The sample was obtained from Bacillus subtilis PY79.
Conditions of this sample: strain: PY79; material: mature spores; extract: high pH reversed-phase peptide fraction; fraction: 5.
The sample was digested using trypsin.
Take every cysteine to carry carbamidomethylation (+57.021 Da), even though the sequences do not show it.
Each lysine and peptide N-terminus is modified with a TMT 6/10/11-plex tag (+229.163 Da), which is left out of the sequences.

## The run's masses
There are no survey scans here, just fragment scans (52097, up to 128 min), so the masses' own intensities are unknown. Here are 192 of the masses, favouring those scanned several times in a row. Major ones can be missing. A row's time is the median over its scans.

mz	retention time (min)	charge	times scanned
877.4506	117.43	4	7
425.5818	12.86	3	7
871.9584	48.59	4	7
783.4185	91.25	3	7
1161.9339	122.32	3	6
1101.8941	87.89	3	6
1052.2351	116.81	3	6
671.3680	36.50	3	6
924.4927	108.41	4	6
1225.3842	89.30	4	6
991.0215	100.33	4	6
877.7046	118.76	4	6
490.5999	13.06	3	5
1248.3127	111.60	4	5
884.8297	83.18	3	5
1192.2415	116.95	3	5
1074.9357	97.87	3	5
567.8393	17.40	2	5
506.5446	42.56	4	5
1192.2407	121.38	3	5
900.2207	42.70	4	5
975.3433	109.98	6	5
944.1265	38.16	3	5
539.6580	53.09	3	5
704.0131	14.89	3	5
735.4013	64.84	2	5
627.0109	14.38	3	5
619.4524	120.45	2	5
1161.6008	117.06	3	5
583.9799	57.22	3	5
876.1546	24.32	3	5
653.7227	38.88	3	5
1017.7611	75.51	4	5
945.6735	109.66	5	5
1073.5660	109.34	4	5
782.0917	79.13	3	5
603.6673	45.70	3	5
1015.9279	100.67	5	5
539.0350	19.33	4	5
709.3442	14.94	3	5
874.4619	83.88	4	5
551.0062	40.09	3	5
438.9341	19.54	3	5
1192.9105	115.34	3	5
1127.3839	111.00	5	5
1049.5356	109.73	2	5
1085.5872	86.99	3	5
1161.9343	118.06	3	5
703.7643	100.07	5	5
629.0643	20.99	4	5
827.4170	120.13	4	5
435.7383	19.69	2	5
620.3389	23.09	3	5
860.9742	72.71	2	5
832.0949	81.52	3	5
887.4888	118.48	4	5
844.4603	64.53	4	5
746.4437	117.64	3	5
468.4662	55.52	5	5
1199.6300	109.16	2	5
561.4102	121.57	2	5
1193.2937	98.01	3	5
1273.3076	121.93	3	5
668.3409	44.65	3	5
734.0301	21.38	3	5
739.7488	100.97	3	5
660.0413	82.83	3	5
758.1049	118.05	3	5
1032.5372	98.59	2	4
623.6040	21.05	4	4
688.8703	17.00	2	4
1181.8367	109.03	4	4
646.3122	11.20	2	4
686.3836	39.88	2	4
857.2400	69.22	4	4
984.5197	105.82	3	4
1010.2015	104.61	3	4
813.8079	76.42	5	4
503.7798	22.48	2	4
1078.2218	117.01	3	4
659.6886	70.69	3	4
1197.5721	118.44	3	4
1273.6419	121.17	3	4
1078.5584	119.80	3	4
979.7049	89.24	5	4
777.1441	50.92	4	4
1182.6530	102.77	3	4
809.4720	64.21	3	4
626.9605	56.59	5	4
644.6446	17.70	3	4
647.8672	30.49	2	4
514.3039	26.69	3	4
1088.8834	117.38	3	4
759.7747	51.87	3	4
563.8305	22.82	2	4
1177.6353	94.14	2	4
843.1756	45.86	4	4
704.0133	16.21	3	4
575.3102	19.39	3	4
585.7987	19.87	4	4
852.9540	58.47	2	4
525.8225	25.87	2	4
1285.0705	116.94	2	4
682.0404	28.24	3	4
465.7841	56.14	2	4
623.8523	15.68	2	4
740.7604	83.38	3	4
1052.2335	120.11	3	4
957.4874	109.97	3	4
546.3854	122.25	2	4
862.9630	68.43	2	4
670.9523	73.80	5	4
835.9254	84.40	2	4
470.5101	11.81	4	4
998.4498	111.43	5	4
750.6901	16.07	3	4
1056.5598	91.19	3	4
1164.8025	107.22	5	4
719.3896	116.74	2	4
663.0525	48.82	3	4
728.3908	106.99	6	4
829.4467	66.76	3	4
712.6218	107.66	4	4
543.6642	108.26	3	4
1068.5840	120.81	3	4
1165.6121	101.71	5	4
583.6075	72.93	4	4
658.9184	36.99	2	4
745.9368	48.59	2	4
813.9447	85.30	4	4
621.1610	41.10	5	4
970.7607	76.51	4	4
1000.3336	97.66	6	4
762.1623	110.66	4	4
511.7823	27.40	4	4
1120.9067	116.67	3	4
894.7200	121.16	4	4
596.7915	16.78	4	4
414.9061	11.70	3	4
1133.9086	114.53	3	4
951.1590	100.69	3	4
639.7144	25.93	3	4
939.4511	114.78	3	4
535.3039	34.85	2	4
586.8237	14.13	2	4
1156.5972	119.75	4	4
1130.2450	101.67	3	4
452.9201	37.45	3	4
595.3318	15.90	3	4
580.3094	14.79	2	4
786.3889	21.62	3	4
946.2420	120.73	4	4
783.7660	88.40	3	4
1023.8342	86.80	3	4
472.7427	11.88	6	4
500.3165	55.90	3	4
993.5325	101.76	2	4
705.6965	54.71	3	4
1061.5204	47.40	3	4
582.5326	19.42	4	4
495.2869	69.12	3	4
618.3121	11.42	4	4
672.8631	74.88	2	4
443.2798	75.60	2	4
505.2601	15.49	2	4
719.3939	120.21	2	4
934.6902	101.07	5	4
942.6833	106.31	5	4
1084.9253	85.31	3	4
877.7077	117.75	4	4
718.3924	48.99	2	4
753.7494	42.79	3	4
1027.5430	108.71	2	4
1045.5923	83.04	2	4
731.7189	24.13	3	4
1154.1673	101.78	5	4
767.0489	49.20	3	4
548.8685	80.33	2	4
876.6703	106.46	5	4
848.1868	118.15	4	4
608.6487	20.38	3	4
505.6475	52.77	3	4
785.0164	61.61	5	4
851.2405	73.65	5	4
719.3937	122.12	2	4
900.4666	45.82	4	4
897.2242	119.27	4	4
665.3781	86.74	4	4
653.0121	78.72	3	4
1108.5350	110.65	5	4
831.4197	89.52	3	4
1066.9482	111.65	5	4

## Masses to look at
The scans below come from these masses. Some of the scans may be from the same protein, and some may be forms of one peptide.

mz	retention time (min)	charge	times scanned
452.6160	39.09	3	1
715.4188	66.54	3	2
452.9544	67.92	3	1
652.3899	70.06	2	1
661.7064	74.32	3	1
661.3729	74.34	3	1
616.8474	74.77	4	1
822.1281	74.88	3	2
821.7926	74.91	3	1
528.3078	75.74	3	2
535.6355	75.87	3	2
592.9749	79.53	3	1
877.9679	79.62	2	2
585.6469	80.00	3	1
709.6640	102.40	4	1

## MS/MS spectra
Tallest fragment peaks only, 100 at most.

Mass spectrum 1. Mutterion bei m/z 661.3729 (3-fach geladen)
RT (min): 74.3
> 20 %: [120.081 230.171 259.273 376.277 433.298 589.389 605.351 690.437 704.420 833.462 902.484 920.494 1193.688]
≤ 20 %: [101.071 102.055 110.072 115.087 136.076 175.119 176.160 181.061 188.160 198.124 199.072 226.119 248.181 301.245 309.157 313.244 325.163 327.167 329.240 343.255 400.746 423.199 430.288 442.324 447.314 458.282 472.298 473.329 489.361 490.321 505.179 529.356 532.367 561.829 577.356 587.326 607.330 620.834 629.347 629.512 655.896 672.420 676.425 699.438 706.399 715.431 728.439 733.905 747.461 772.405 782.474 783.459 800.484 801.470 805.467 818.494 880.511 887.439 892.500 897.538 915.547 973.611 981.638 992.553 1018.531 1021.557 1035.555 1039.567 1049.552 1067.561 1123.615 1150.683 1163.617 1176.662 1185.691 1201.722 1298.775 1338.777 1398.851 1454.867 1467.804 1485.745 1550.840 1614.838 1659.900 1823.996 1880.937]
Fragment ions:
376.277  y1 +K
433.298  y2 +G
532.367  y3 +V
589.389  y4 +G
690.437  y5 +T
818.494  y6 +Q
915.547  y7 +P
329.240  b1 +V
458.282  b2 +E
605.351  b3 +F
704.420  b4 +V
833.462  b5 +E
920.494  b6 +S
1067.561  b7 +F
672.420  y5-18
800.484  y6-18
801.470  y6-17
400.746  y6-18^2
897.538  y7-18
902.484  b6-18
1049.552  b7-18
301.245  a1
430.288  a2
577.356  a3
676.425  a4
805.467  a5
892.500  a6
1039.567  a7
198.124  PQ-28 internal
226.119  PQ internal
309.157  PQT-18 internal
327.167  PQT internal
101.071  immonium Q
102.055  immonium E
120.081  immonium F
230.171  tag ion
Best candidate: VEFVESFPQTGVGK - 99%
Source protein: 2,3-dihydroxybenzoate-AMP ligase (dhbE, P40871)

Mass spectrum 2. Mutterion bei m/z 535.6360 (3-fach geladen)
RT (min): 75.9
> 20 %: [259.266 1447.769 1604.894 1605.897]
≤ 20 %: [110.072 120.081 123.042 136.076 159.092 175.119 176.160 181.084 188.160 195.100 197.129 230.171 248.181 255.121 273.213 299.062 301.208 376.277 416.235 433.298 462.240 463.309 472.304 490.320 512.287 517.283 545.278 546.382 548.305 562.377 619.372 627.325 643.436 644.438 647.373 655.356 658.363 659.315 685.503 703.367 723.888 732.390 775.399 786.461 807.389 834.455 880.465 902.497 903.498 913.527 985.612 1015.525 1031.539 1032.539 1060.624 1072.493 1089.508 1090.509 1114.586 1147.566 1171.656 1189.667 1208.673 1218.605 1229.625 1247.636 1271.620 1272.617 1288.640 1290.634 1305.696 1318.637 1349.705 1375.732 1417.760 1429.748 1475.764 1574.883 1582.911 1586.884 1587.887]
Fragment ions: no assignments
Best candidate: no reliable match

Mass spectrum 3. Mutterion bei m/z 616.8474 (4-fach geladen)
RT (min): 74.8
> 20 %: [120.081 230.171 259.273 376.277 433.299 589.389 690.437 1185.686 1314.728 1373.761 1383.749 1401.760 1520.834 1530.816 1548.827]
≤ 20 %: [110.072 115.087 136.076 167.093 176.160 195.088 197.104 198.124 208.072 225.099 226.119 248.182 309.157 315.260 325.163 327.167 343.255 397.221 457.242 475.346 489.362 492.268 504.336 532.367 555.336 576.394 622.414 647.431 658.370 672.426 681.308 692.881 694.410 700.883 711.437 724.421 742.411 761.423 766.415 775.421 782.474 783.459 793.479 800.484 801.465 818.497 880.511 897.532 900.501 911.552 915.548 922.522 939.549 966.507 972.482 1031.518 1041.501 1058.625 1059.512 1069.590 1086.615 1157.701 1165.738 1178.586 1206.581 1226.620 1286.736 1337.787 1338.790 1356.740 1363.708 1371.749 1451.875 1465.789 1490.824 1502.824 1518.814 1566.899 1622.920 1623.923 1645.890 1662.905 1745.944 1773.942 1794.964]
Fragment ions:
376.277  y1 +K
433.299  y2 +G
532.367  y3 +V
589.389  y4 +G
690.437  y5 +T
818.497  y6 +Q
915.548  y7 +P
343.255  b1 +I
555.336  b3 +PD
711.437  b4 +R
939.549  b6 +VE
1086.615  b7 +F
1185.686  b8 +V
1314.728  b9 +E
1401.760  b10 +S
1548.827  b11 +F
1645.890  b12 +P
1773.942  b13 +Q
966.507  b15^2 +TG
672.426  y5-18
800.484  y6-18
801.465  y6-17
897.532  y7-18
694.410  b4-17
793.479  b5-17
922.522  b6-17
1069.590  b7-17
1383.749  b10-18
1530.816  b11-18
315.260  a1
911.552  a6
1058.625  a7
1286.736  a9
1373.761  a10
1520.834  a11
1745.944  a13
198.124  PQ-28 internal
226.119  PQ internal
309.157  PQT-18 internal
327.167  PQT internal
120.081  immonium F
230.171  tag ion
Best candidate: IPDRVEFVESFPQTGVGK picked at isotope +1 - 99%
Source protein: 2,3-dihydroxybenzoate-AMP ligase (dhbE, P40871)

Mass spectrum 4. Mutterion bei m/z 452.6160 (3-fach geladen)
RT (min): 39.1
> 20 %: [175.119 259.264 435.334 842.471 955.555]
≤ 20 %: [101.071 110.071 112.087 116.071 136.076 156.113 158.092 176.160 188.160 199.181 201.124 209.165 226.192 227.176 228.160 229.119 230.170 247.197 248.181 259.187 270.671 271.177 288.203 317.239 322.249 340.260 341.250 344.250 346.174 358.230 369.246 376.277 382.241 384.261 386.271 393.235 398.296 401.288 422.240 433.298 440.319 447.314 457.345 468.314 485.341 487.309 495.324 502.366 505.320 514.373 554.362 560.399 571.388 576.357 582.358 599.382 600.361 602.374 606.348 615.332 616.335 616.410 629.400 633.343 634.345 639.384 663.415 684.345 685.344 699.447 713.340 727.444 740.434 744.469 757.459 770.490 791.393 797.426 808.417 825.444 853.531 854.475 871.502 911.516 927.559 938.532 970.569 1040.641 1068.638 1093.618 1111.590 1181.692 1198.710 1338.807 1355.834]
Fragment ions:
175.119  y1 +R
288.203  y2 +I
401.288  y3 +I
514.373  y4 +L
629.400  y5 +D
757.459  y6 +Q
871.502  y7 +N
970.569  y8 +V
386.271  b1 +R
485.341  b2 +V
599.382  b3 +N
727.444  b4 +Q
842.471  b5 +D
955.555  b6 +L
1068.638  b7 +I
158.092  y1-17
271.177  y2-17
384.261  y3-17
740.434  y6-17
854.475  y7-17
468.314  b2-17
582.358  b3-17
825.444  b5-17
938.532  b6-17
457.345  a2
571.388  a3
699.447  a4
927.559  a6
1040.641  a7
1355.834  parent
199.181  LI-28 internal
201.124  DL-28 internal
227.176  LI internal
229.119  DL internal
340.260  LII internal
101.071  immonium Q
112.087  immonium R-17
230.170  tag ion
Best candidate: RVNQDLIIR - 99%
Source protein: L-asparaginase 1 (ansA, P26900)

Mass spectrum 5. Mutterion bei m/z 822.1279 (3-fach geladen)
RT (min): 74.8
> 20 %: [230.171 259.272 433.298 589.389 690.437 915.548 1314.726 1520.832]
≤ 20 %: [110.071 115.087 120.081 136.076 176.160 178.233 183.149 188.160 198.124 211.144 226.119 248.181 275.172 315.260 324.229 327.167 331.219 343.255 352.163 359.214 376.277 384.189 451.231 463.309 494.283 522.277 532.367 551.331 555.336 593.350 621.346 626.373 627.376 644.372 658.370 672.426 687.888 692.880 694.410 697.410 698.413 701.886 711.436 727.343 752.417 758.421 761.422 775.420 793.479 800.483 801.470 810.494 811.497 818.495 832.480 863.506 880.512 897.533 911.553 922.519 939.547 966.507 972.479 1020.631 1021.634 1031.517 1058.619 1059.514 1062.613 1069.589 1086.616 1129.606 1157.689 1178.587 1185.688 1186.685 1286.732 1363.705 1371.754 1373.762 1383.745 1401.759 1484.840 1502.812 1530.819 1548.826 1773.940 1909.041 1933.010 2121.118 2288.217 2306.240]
Fragment ions:
376.277  y1 +K
433.298  y2 +G
532.367  y3 +V
589.389  y4 +G
690.437  y5 +T
818.495  y6 +Q
915.548  y7 +P
1062.613  y8 +F
1909.041  y15
2121.118  y17 +PD
343.255  b1 +I
555.336  b3 +PD
711.436  b4 +R
939.547  b6 +VE
1086.616  b7 +F
1185.688  b8 +V
593.350  b8^2
1314.726  b9 +E
1401.759  b10 +S
1548.826  b11 +F
1773.940  b13 +PQ
966.507  b15^2 +TG
672.426  y5-18
800.483  y6-18
801.470  y6-17
897.533  y7-18
694.410  b4-17
793.479  b5-17
922.519  b6-17
1069.589  b7-17
1383.745  b10-18
1530.819  b11-18
315.260  a1
911.553  a6
1058.619  a7
1157.689  a8
1286.732  a9
1373.762  a10
1520.832  a11
198.124  PQ-28 internal
226.119  PQ internal
327.167  PQT internal
384.189  PQTG internal
120.081  immonium F
230.171  tag ion
1186.685  b8 isotope
Best candidate: IPDRVEFVESFPQTGVGK picked at isotope +1 - 99%
Source protein: 2,3-dihydroxybenzoate-AMP ligase (dhbE, P40871)

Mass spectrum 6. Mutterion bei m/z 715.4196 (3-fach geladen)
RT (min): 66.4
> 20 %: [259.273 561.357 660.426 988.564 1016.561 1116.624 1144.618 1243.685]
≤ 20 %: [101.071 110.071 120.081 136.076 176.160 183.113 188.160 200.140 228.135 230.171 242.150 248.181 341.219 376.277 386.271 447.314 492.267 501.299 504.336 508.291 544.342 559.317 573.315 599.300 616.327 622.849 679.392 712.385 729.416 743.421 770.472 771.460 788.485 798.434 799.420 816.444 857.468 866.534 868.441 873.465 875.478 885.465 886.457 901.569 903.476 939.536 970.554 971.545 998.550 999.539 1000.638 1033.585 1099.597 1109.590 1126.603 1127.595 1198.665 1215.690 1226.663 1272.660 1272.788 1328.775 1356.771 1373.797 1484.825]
Fragment ions:
376.277  y1 +K
447.314  y2 +A
504.336  y3 +G
561.357  y4 +G
660.426  y5 +V
788.485  y6 +Q
901.569  y7 +L
1000.638  y8 +V
386.271  b1 +R
501.299  b2 +D
616.327  b3 +D
729.416  b4 +L
816.444  b5 +S
903.476  b6 +S
1016.561  b7 +L
1144.618  b8 +Q
1243.685  b9 +V
1356.771  b10 +L
1484.825  b11 +Q
771.460  y6-17
242.150  b2-18^2
599.300  b3-17
712.385  b4-17
798.434  b5-18
799.420  b5-17
885.465  b6-18
886.457  b6-17
998.550  b7-18
999.539  b7-17
1126.603  b8-18
1127.595  b8-17
1226.663  b9-17
875.478  a6
988.564  a7
1116.624  a8
1215.690  a9
1328.775  a10
200.140  QV-28 internal
228.135  QV internal
341.219  LQV internal
101.071  immonium Q
230.171  tag ion
Best candidate: RDDLSSLQVLQVGGAK - 99%
Source protein: 2,3-dihydroxybenzoate-AMP ligase (dhbE, P40871)

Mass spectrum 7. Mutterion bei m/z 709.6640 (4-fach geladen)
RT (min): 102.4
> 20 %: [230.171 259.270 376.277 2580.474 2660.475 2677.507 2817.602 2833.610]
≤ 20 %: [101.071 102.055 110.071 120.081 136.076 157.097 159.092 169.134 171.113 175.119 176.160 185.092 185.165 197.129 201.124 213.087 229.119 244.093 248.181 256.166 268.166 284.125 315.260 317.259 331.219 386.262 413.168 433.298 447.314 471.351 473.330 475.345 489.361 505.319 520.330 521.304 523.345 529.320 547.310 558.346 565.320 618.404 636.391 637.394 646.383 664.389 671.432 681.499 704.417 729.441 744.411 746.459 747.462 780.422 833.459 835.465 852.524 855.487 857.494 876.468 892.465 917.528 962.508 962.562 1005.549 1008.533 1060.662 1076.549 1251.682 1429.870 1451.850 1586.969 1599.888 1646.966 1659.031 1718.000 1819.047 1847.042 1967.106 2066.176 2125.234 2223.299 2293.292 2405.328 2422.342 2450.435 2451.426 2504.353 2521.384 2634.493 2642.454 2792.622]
Fragment ions:
376.277  y1 +K
489.361  y2 +L
618.404  y3 +E
746.459  y4 +Q
331.219  b1 +T
565.320  b3 +FS
664.389  b4 +V
876.468  b6 +PD
1076.549  b8 +AE
471.351  y2-18
729.441  y4-17
857.494  y5-17
547.310  b3-18
646.383  b4-18
636.391  a4
704.417  parent-18^4
101.071  immonium Q
102.055  immonium E
120.081  immonium F
230.171  tag ion
637.394  a4 isotope
747.462  y4 isotope
Best candidate: TFSVPDAEVLKAEIQQELK picked at isotope +3 - 90%; else TFSVPDAEVLKAEIQ(+0.98)QELK picked at isotope +2 - 10%
Deamidation and a 13C precursor both add about 1 Da.
Source protein: Regulatory protein RapC (rapC, P94415)

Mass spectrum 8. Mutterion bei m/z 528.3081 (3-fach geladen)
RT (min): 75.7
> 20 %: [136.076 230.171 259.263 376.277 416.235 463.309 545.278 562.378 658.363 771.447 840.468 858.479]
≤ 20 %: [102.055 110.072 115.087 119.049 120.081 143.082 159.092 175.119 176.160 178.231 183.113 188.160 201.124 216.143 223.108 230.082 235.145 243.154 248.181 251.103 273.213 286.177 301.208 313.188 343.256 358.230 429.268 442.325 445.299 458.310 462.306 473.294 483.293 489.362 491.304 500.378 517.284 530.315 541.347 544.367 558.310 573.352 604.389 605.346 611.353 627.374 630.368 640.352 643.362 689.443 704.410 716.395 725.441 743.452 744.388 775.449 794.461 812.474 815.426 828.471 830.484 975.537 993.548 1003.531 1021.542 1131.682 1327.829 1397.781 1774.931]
Fragment ions:
376.277  y1 +K
463.309  y2 +S
562.378  y3 +V
725.441  y4 +Y
812.474  y5 +S
301.208  b1 +A
416.235  b2 +D
545.278  b3 +E
658.363  b4 +L
771.447  b5 +L
858.479  b6 +S
1021.542  b7 +Y
445.299  y2-18
544.367  y3-18
794.461  y5-18
640.352  b4-18
840.468  b6-18
1003.531  b7-18
273.213  a1
517.284  a3
630.368  a4
743.452  a5
830.484  a6
993.548  a7
183.113  LS-18 internal
201.124  LS internal
223.108  SY-28 internal
251.103  SY internal
102.055  immonium E
136.076  immonium Y
230.171  tag ion
Best candidate: ADELLSYVSK - 99%
Source protein: L-asparaginase 1 (ansA, P26900)

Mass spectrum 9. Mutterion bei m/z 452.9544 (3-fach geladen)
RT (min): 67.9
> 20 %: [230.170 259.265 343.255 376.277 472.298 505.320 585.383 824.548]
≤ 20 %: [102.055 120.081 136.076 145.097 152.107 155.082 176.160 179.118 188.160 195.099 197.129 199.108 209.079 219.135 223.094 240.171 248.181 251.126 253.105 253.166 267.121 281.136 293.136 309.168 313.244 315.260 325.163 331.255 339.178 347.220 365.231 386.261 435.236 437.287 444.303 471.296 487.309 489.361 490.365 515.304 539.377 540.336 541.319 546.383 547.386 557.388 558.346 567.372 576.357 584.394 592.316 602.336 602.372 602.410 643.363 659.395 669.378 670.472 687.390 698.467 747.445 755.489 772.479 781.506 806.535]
Fragment ions: no assignments
Best candidate: no reliable match

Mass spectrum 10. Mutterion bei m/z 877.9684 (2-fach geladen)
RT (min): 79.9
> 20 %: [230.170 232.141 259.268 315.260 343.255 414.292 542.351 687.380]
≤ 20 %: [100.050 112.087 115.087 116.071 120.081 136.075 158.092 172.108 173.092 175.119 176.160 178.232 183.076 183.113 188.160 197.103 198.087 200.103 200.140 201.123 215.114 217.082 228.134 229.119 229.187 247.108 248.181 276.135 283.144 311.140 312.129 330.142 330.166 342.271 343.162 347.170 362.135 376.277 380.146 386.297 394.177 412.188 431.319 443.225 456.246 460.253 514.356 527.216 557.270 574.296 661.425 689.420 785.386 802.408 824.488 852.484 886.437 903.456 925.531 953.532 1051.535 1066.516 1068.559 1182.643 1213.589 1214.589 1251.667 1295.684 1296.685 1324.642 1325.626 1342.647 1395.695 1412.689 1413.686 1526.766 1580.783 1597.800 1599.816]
Fragment ions:
175.119  y1 +R
232.141  y2 +G
347.170  y3 +D
460.253  y4 +I
574.296  y5 +N
687.380  y6 +L
802.408  y7 +D
903.456  y8 +T
1066.516  y9 +Y
1213.589  y10 +F
1412.689  y12 +AQ
343.255  b1 +I
414.292  b2 +A
542.351  b3 +Q
689.420  b4 +F
852.484  b5 +Y
953.532  b6 +T
1068.559  b7 +D
1295.684  b9 +LN
158.092  y1-17
215.114  y2-17
330.142  y3-17
443.225  y4-17
557.270  y5-17
785.386  y7-17
886.437  y8-17
1051.535  b7-17
315.260  a1
386.297  a2
514.356  a3
661.425  a4
824.488  a5
925.531  a6
172.108  AQ-28 internal
200.103  AQ internal
200.140  LN-28 internal
201.123  DL-28 internal
217.082  TD internal
228.134  LN internal
229.119  DL internal
276.135  QF internal
283.144  FY-28 internal
311.140  FY internal
330.166  TDL internal
343.162  DLN internal
362.135  YTD-18 internal
380.146  YTD internal
394.177  FYT-18 internal
412.188  FYT internal
456.246  DLNI internal
527.216  FYTD internal
112.087  immonium R-17
120.081  immonium F
136.075  immonium Y
230.170  tag ion
Best candidate: IAQFYTDLNIDGR - 99%
Source protein: DNA-directed RNA polymerase subunit delta (rpoE, P12464)

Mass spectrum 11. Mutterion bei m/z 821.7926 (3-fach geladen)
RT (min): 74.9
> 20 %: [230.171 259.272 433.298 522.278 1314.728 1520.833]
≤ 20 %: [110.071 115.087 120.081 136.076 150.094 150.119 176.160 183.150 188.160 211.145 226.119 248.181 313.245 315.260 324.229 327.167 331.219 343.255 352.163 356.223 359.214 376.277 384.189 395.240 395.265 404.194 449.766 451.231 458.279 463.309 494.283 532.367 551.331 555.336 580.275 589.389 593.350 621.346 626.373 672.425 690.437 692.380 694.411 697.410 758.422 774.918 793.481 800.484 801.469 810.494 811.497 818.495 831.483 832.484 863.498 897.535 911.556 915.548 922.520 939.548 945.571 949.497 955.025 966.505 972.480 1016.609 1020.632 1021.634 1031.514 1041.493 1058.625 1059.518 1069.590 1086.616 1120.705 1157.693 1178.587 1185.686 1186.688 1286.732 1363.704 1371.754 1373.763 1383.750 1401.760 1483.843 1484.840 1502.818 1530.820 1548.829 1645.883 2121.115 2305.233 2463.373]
Relative to scan 1, this peptide measures about 481.26 Da heavier. Recurring here: scan 1's y1, y2, y3, y4, y5, y6 and y7. Moved by the same mass: that scan's b2 to 939.548 (b6 here), b3 to 1086.616 (b7 here), b4 to 1185.686 (b8 here), b5 to 1314.728 (b9 here), b6 to 1401.760 (b10 here).
Fragment ions:
376.277  y1 +K
433.298  y2 +G
532.367  y3 +V
589.389  y4 +G
690.437  y5 +T
818.495  y6 +Q
915.548  y7 +P
458.279  y7^2
955.025  y15^2
2121.115  y17 +PD
343.255  b1 +I
555.336  b3 +PD
356.223  b4^2 +R
939.548  b6 +VE
1086.616  b7 +F
1185.686  b8 +V
593.350  b8^2
1314.728  b9 +E
1401.760  b10 +S
1548.829  b11 +F
774.918  b11^2
1645.883  b12 +P
966.505  b15^2 +QTG
672.425  y5-18
800.484  y6-18
801.469  y6-17
897.535  y7-18
449.766  y7-17^2
694.411  b4-17
793.481  b5-17
922.520  b6-17
1069.590  b7-17
1383.750  b10-18
692.380  b10-18^2
1530.820  b11-18
315.260  a1
911.556  a6
1058.625  a7
1157.693  a8
1286.732  a9
1373.763  a10
1520.833  a11
2463.373  parent
327.167  PQT internal
384.189  PQTG internal
120.081  immonium F
230.171  tag ion
Best candidate: IPDRVEFVESFPQTGVGK - 99%
Source protein: 2,3-dihydroxybenzoate-AMP ligase (dhbE, P40871)
Looks chimeric with: EYVPILAYSK, charge 2, m/z 820.99; its peaks: y2 463.309, b2 522.278, b3 621.346, y3 626.373, y4 697.410, y5 810.494, b5 831.483, y7 1020.632

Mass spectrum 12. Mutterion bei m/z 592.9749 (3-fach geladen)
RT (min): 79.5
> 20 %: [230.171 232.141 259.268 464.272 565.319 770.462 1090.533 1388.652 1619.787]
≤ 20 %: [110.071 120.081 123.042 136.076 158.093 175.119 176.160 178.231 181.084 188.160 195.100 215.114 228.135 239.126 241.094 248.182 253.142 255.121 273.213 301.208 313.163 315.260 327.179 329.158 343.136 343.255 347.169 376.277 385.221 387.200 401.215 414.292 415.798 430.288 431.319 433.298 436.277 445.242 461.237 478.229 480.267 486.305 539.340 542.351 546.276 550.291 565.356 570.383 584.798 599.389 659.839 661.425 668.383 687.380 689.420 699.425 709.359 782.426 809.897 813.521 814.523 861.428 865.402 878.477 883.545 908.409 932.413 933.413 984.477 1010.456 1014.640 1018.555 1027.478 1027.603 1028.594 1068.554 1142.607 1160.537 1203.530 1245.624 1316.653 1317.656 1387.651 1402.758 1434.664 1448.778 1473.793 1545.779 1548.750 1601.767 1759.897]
Against scan 10, this peptide measures about 21.98 Da heavier. The peaks in common include that scan's b1, b2, b3, b4, y1, y2, y3 and y6. Moved by the same mass: that scan's b7 to 1090.533, b9 to 1317.656, y12 to 1434.664.
Fragment ions:
175.119  y1 +R
232.141  y2 +G
347.169  y3 +D
687.380  y6 +LNI
1434.664  y12
343.255  b1 +I
414.292  b2 +A
542.351  b3 +Q
689.420  b4 +F
1090.533  b7 +YTD(+21.98)
1317.656  b9 +LN
1545.779  b11 +ID
158.093  y1-17
215.114  y2-17
329.158  y3-18
908.409  y8-17
315.260  a1
661.425  a4
478.229  D(+21.98)LNI internal
120.081  immonium F
136.076  immonium Y
230.171  tag ion
Best candidate: IAQFYTDLNIDGR + a sodium ion in place of a proton (+21.982 Da) (site open) - 90%
Source protein: DNA-directed RNA polymerase subunit delta (rpoE, P12464)

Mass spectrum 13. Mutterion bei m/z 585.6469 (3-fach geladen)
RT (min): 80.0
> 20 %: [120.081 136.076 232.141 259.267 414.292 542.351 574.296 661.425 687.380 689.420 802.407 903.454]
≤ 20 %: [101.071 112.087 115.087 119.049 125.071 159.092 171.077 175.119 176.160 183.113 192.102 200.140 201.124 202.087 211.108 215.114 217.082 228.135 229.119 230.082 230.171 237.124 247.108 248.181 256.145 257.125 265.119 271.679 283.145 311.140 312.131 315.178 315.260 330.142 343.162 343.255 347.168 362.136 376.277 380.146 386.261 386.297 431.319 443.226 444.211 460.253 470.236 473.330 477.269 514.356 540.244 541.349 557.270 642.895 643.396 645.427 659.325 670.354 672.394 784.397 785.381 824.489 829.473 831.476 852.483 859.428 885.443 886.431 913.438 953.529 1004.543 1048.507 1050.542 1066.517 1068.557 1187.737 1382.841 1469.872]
The same neutral mass as scan 10, in a different charge state and at about the same time. Shared peaks include that scan's y2, y3, y4, y5, y6, y7, y8 and y9.
Fragment ions:
175.119  y1 +R
232.141  y2 +G
347.168  y3 +D
460.253  y4 +I
574.296  y5 +N
687.380  y6 +L
802.407  y7 +D
903.454  y8 +T
1066.517  y9 +Y
343.255  b1 +I
414.292  b2 +A
542.351  b3 +Q
689.420  b4 +F
852.483  b5 +Y
953.529  b6 +T
1068.557  b7 +D
215.114  y2-17
330.142  y3-17
443.226  y4-17
557.270  y5-17
670.354  y6-17
784.397  y7-18
785.381  y7-17
885.443  y8-18
886.431  y8-17
1048.507  y9-18
672.394  b4-17
1050.542  b7-18
315.260  a1
386.297  a2
514.356  a3
661.425  a4
824.489  a5
200.140  LN-28 internal
201.124  DL-28 internal
217.082  TD internal
228.135  LN internal
229.119  DL internal
237.124  YT-28 internal
247.108  YT-18 internal
265.119  YT internal
283.145  FY-28 internal
311.140  FY internal
343.162  DLN internal
362.136  YTD-18 internal
380.146  YTD internal
444.211  TDLN internal
540.244  QFYT internal
101.071  immonium Q
112.087  immonium R-17
120.081  immonium F
136.076  immonium Y
230.171  tag ion
Best candidate: IAQFYTDLNIDGR - 99%
Source protein: DNA-directed RNA polymerase subunit delta (rpoE, P12464)

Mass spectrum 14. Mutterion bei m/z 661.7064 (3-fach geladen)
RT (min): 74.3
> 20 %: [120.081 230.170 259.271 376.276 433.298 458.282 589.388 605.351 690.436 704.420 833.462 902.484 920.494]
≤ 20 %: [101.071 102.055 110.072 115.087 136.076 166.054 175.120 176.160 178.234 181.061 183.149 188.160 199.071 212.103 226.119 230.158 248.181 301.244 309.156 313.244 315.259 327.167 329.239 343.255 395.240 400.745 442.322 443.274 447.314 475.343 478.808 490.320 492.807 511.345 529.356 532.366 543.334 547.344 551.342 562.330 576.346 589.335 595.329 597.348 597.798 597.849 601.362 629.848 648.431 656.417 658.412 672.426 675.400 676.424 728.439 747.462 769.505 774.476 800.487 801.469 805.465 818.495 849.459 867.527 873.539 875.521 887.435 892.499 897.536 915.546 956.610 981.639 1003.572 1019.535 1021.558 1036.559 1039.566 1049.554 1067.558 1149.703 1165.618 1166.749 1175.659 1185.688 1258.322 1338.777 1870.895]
Fragment ions:
376.276  y1 +K
433.298  y2 +G
532.366  y3 +V
589.388  y4 +G
690.436  y5 +T
818.495  y6 +Q
915.546  y7 +P
329.239  b1 +V
458.282  b2 +E
605.351  b3 +F
704.420  b4 +V
833.462  b5 +E
920.494  b6 +S
1067.558  b7 +F
672.426  y5-18
800.487  y6-18
801.469  y6-17
400.745  y6-18^2
897.536  y7-18
902.484  b6-18
1049.554  b7-18
301.244  a1
676.424  a4
805.465  a5
892.499  a6
1039.566  a7
226.119  PQ internal
309.156  PQT-18 internal
327.167  PQT internal
101.071  immonium Q
102.055  immonium E
120.081  immonium F
230.170  tag ion
Best candidate: VEFVESFPQTGVGK picked at isotope +1 - 99%
Source protein: 2,3-dihydroxybenzoate-AMP ligase (dhbE, P40871)

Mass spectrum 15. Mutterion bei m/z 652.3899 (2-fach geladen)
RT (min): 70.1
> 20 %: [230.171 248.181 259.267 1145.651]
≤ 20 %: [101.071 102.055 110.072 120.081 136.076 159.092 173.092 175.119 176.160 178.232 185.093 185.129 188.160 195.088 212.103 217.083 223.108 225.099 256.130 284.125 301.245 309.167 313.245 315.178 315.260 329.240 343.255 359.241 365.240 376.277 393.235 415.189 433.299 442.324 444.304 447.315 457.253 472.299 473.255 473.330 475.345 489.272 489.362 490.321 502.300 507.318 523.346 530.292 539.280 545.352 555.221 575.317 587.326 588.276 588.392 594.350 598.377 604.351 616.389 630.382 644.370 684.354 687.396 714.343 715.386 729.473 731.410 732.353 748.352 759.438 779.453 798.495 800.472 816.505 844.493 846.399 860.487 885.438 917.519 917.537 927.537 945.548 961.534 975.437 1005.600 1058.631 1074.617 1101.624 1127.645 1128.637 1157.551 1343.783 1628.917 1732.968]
Fragment ions:
175.119  y1 +R
359.241  y3 +LA
575.317  y5 +SE
759.438  y7 +AI
860.487  y8 +T
961.534  y9 +T
343.255  b1 +I
444.304  b2 +T
545.352  b3 +T
616.389  b4 +A
729.473  b5 +I
816.505  b6 +S
945.548  b7 +E
1058.631  b8 +L
598.377  b4-18
798.495  b6-18
927.537  b7-18
315.260  a1
588.392  a4
102.055  immonium E
230.171  tag ion
Best candidate: ITTAISELAR - 99%
Source protein: Serine/threonine-protein kinase RsbT (rsbT, P42411)

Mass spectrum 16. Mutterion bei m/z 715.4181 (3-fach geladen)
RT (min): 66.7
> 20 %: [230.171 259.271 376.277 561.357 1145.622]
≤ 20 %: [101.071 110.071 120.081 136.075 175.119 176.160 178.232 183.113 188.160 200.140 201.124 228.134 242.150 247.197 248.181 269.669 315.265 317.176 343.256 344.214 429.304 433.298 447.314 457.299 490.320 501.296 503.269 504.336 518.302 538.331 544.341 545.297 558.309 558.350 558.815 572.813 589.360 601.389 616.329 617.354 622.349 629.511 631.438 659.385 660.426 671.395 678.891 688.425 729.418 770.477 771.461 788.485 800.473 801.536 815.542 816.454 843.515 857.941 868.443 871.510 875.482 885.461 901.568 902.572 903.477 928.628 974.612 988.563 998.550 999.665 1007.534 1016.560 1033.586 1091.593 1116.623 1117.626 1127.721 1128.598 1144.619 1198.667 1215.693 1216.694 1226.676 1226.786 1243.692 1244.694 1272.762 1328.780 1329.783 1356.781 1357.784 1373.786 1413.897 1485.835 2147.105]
The same precursor as scan 6 and at about the same time. The peaks in common include that scan's b10, y1, y2, y3, y4, y5, y6 and y7.
Fragment ions:
376.277  y1 +K
447.314  y2 +A
504.336  y3 +G
561.357  y4 +G
660.426  y5 +V
788.485  y6 +Q
901.568  y7 +L
501.296  b2 +RD
616.329  b3 +D
729.418  b4 +L
903.477  b6 +SS
1016.560  b7 +L
1144.619  b8 +Q
572.813  b8^2
1243.692  b9 +V
622.349  b9^2
1356.781  b10 +L
678.891  b10^2
429.304  y2-18
771.461  y6-17
242.150  b2-18^2
885.461  b6-18
998.550  b7-18
875.482  a6
988.563  a7
1116.623  a8
1215.693  a9
1328.780  a10
101.071  immonium Q
230.171  tag ion
Best candidate: RDDLSSLQVLQVGGAK - 99%
Source protein: 2,3-dihydroxybenzoate-AMP ligase (dhbE, P40871)

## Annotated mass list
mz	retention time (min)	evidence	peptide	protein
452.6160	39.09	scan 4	RVNQDLIIR	ansA
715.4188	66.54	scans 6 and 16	RDDLSSLQVLQVGGAK	dhbE
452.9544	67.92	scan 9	not assigned	-
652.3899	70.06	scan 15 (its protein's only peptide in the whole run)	ITTAISELAR	rsbT (rests on one peptide)
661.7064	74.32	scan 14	VEFVESFPQTGVGK picked at isotope +1	dhbE
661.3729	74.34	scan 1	VEFVESFPQTGVGK	dhbE
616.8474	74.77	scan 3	IPDRVEFVESFPQTGVGK picked at isotope +1	dhbE
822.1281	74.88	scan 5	IPDRVEFVESFPQTGVGK picked at isotope +1	dhbE
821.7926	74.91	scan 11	IPDRVEFVESFPQTGVGK	dhbE
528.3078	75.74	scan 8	ADELLSYVSK	ansA
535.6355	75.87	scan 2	not assigned	-
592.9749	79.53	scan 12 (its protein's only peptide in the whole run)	IAQFYTDLNIDGR with a sodium ion in place of a proton (+21.982 Da); the site is not settled	rpoE (rests on one peptide)
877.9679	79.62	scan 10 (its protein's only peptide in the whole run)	IAQFYTDLNIDGR	rpoE (rests on one peptide)
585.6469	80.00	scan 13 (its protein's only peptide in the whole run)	IAQFYTDLNIDGR	rpoE (rests on one peptide)
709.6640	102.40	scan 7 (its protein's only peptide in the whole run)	TFSVPDAEVLKAEIQQELK picked at isotope +3	rapC (rests on one peptide)

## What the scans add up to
- Scans 1, 3, 5, 6, 11, 14 and 16: 3 peptides of 2,3-dihydroxybenzoate-AMP ligase (dhbE, P40871). These scans cover residues 294-309 and 502-519 of its 539 residues.
- Scans 4 and 8: 2 peptides of L-asparaginase 1 (ansA, P26900). These scans cover residues 28-37 and 281-289 of its 329 residues.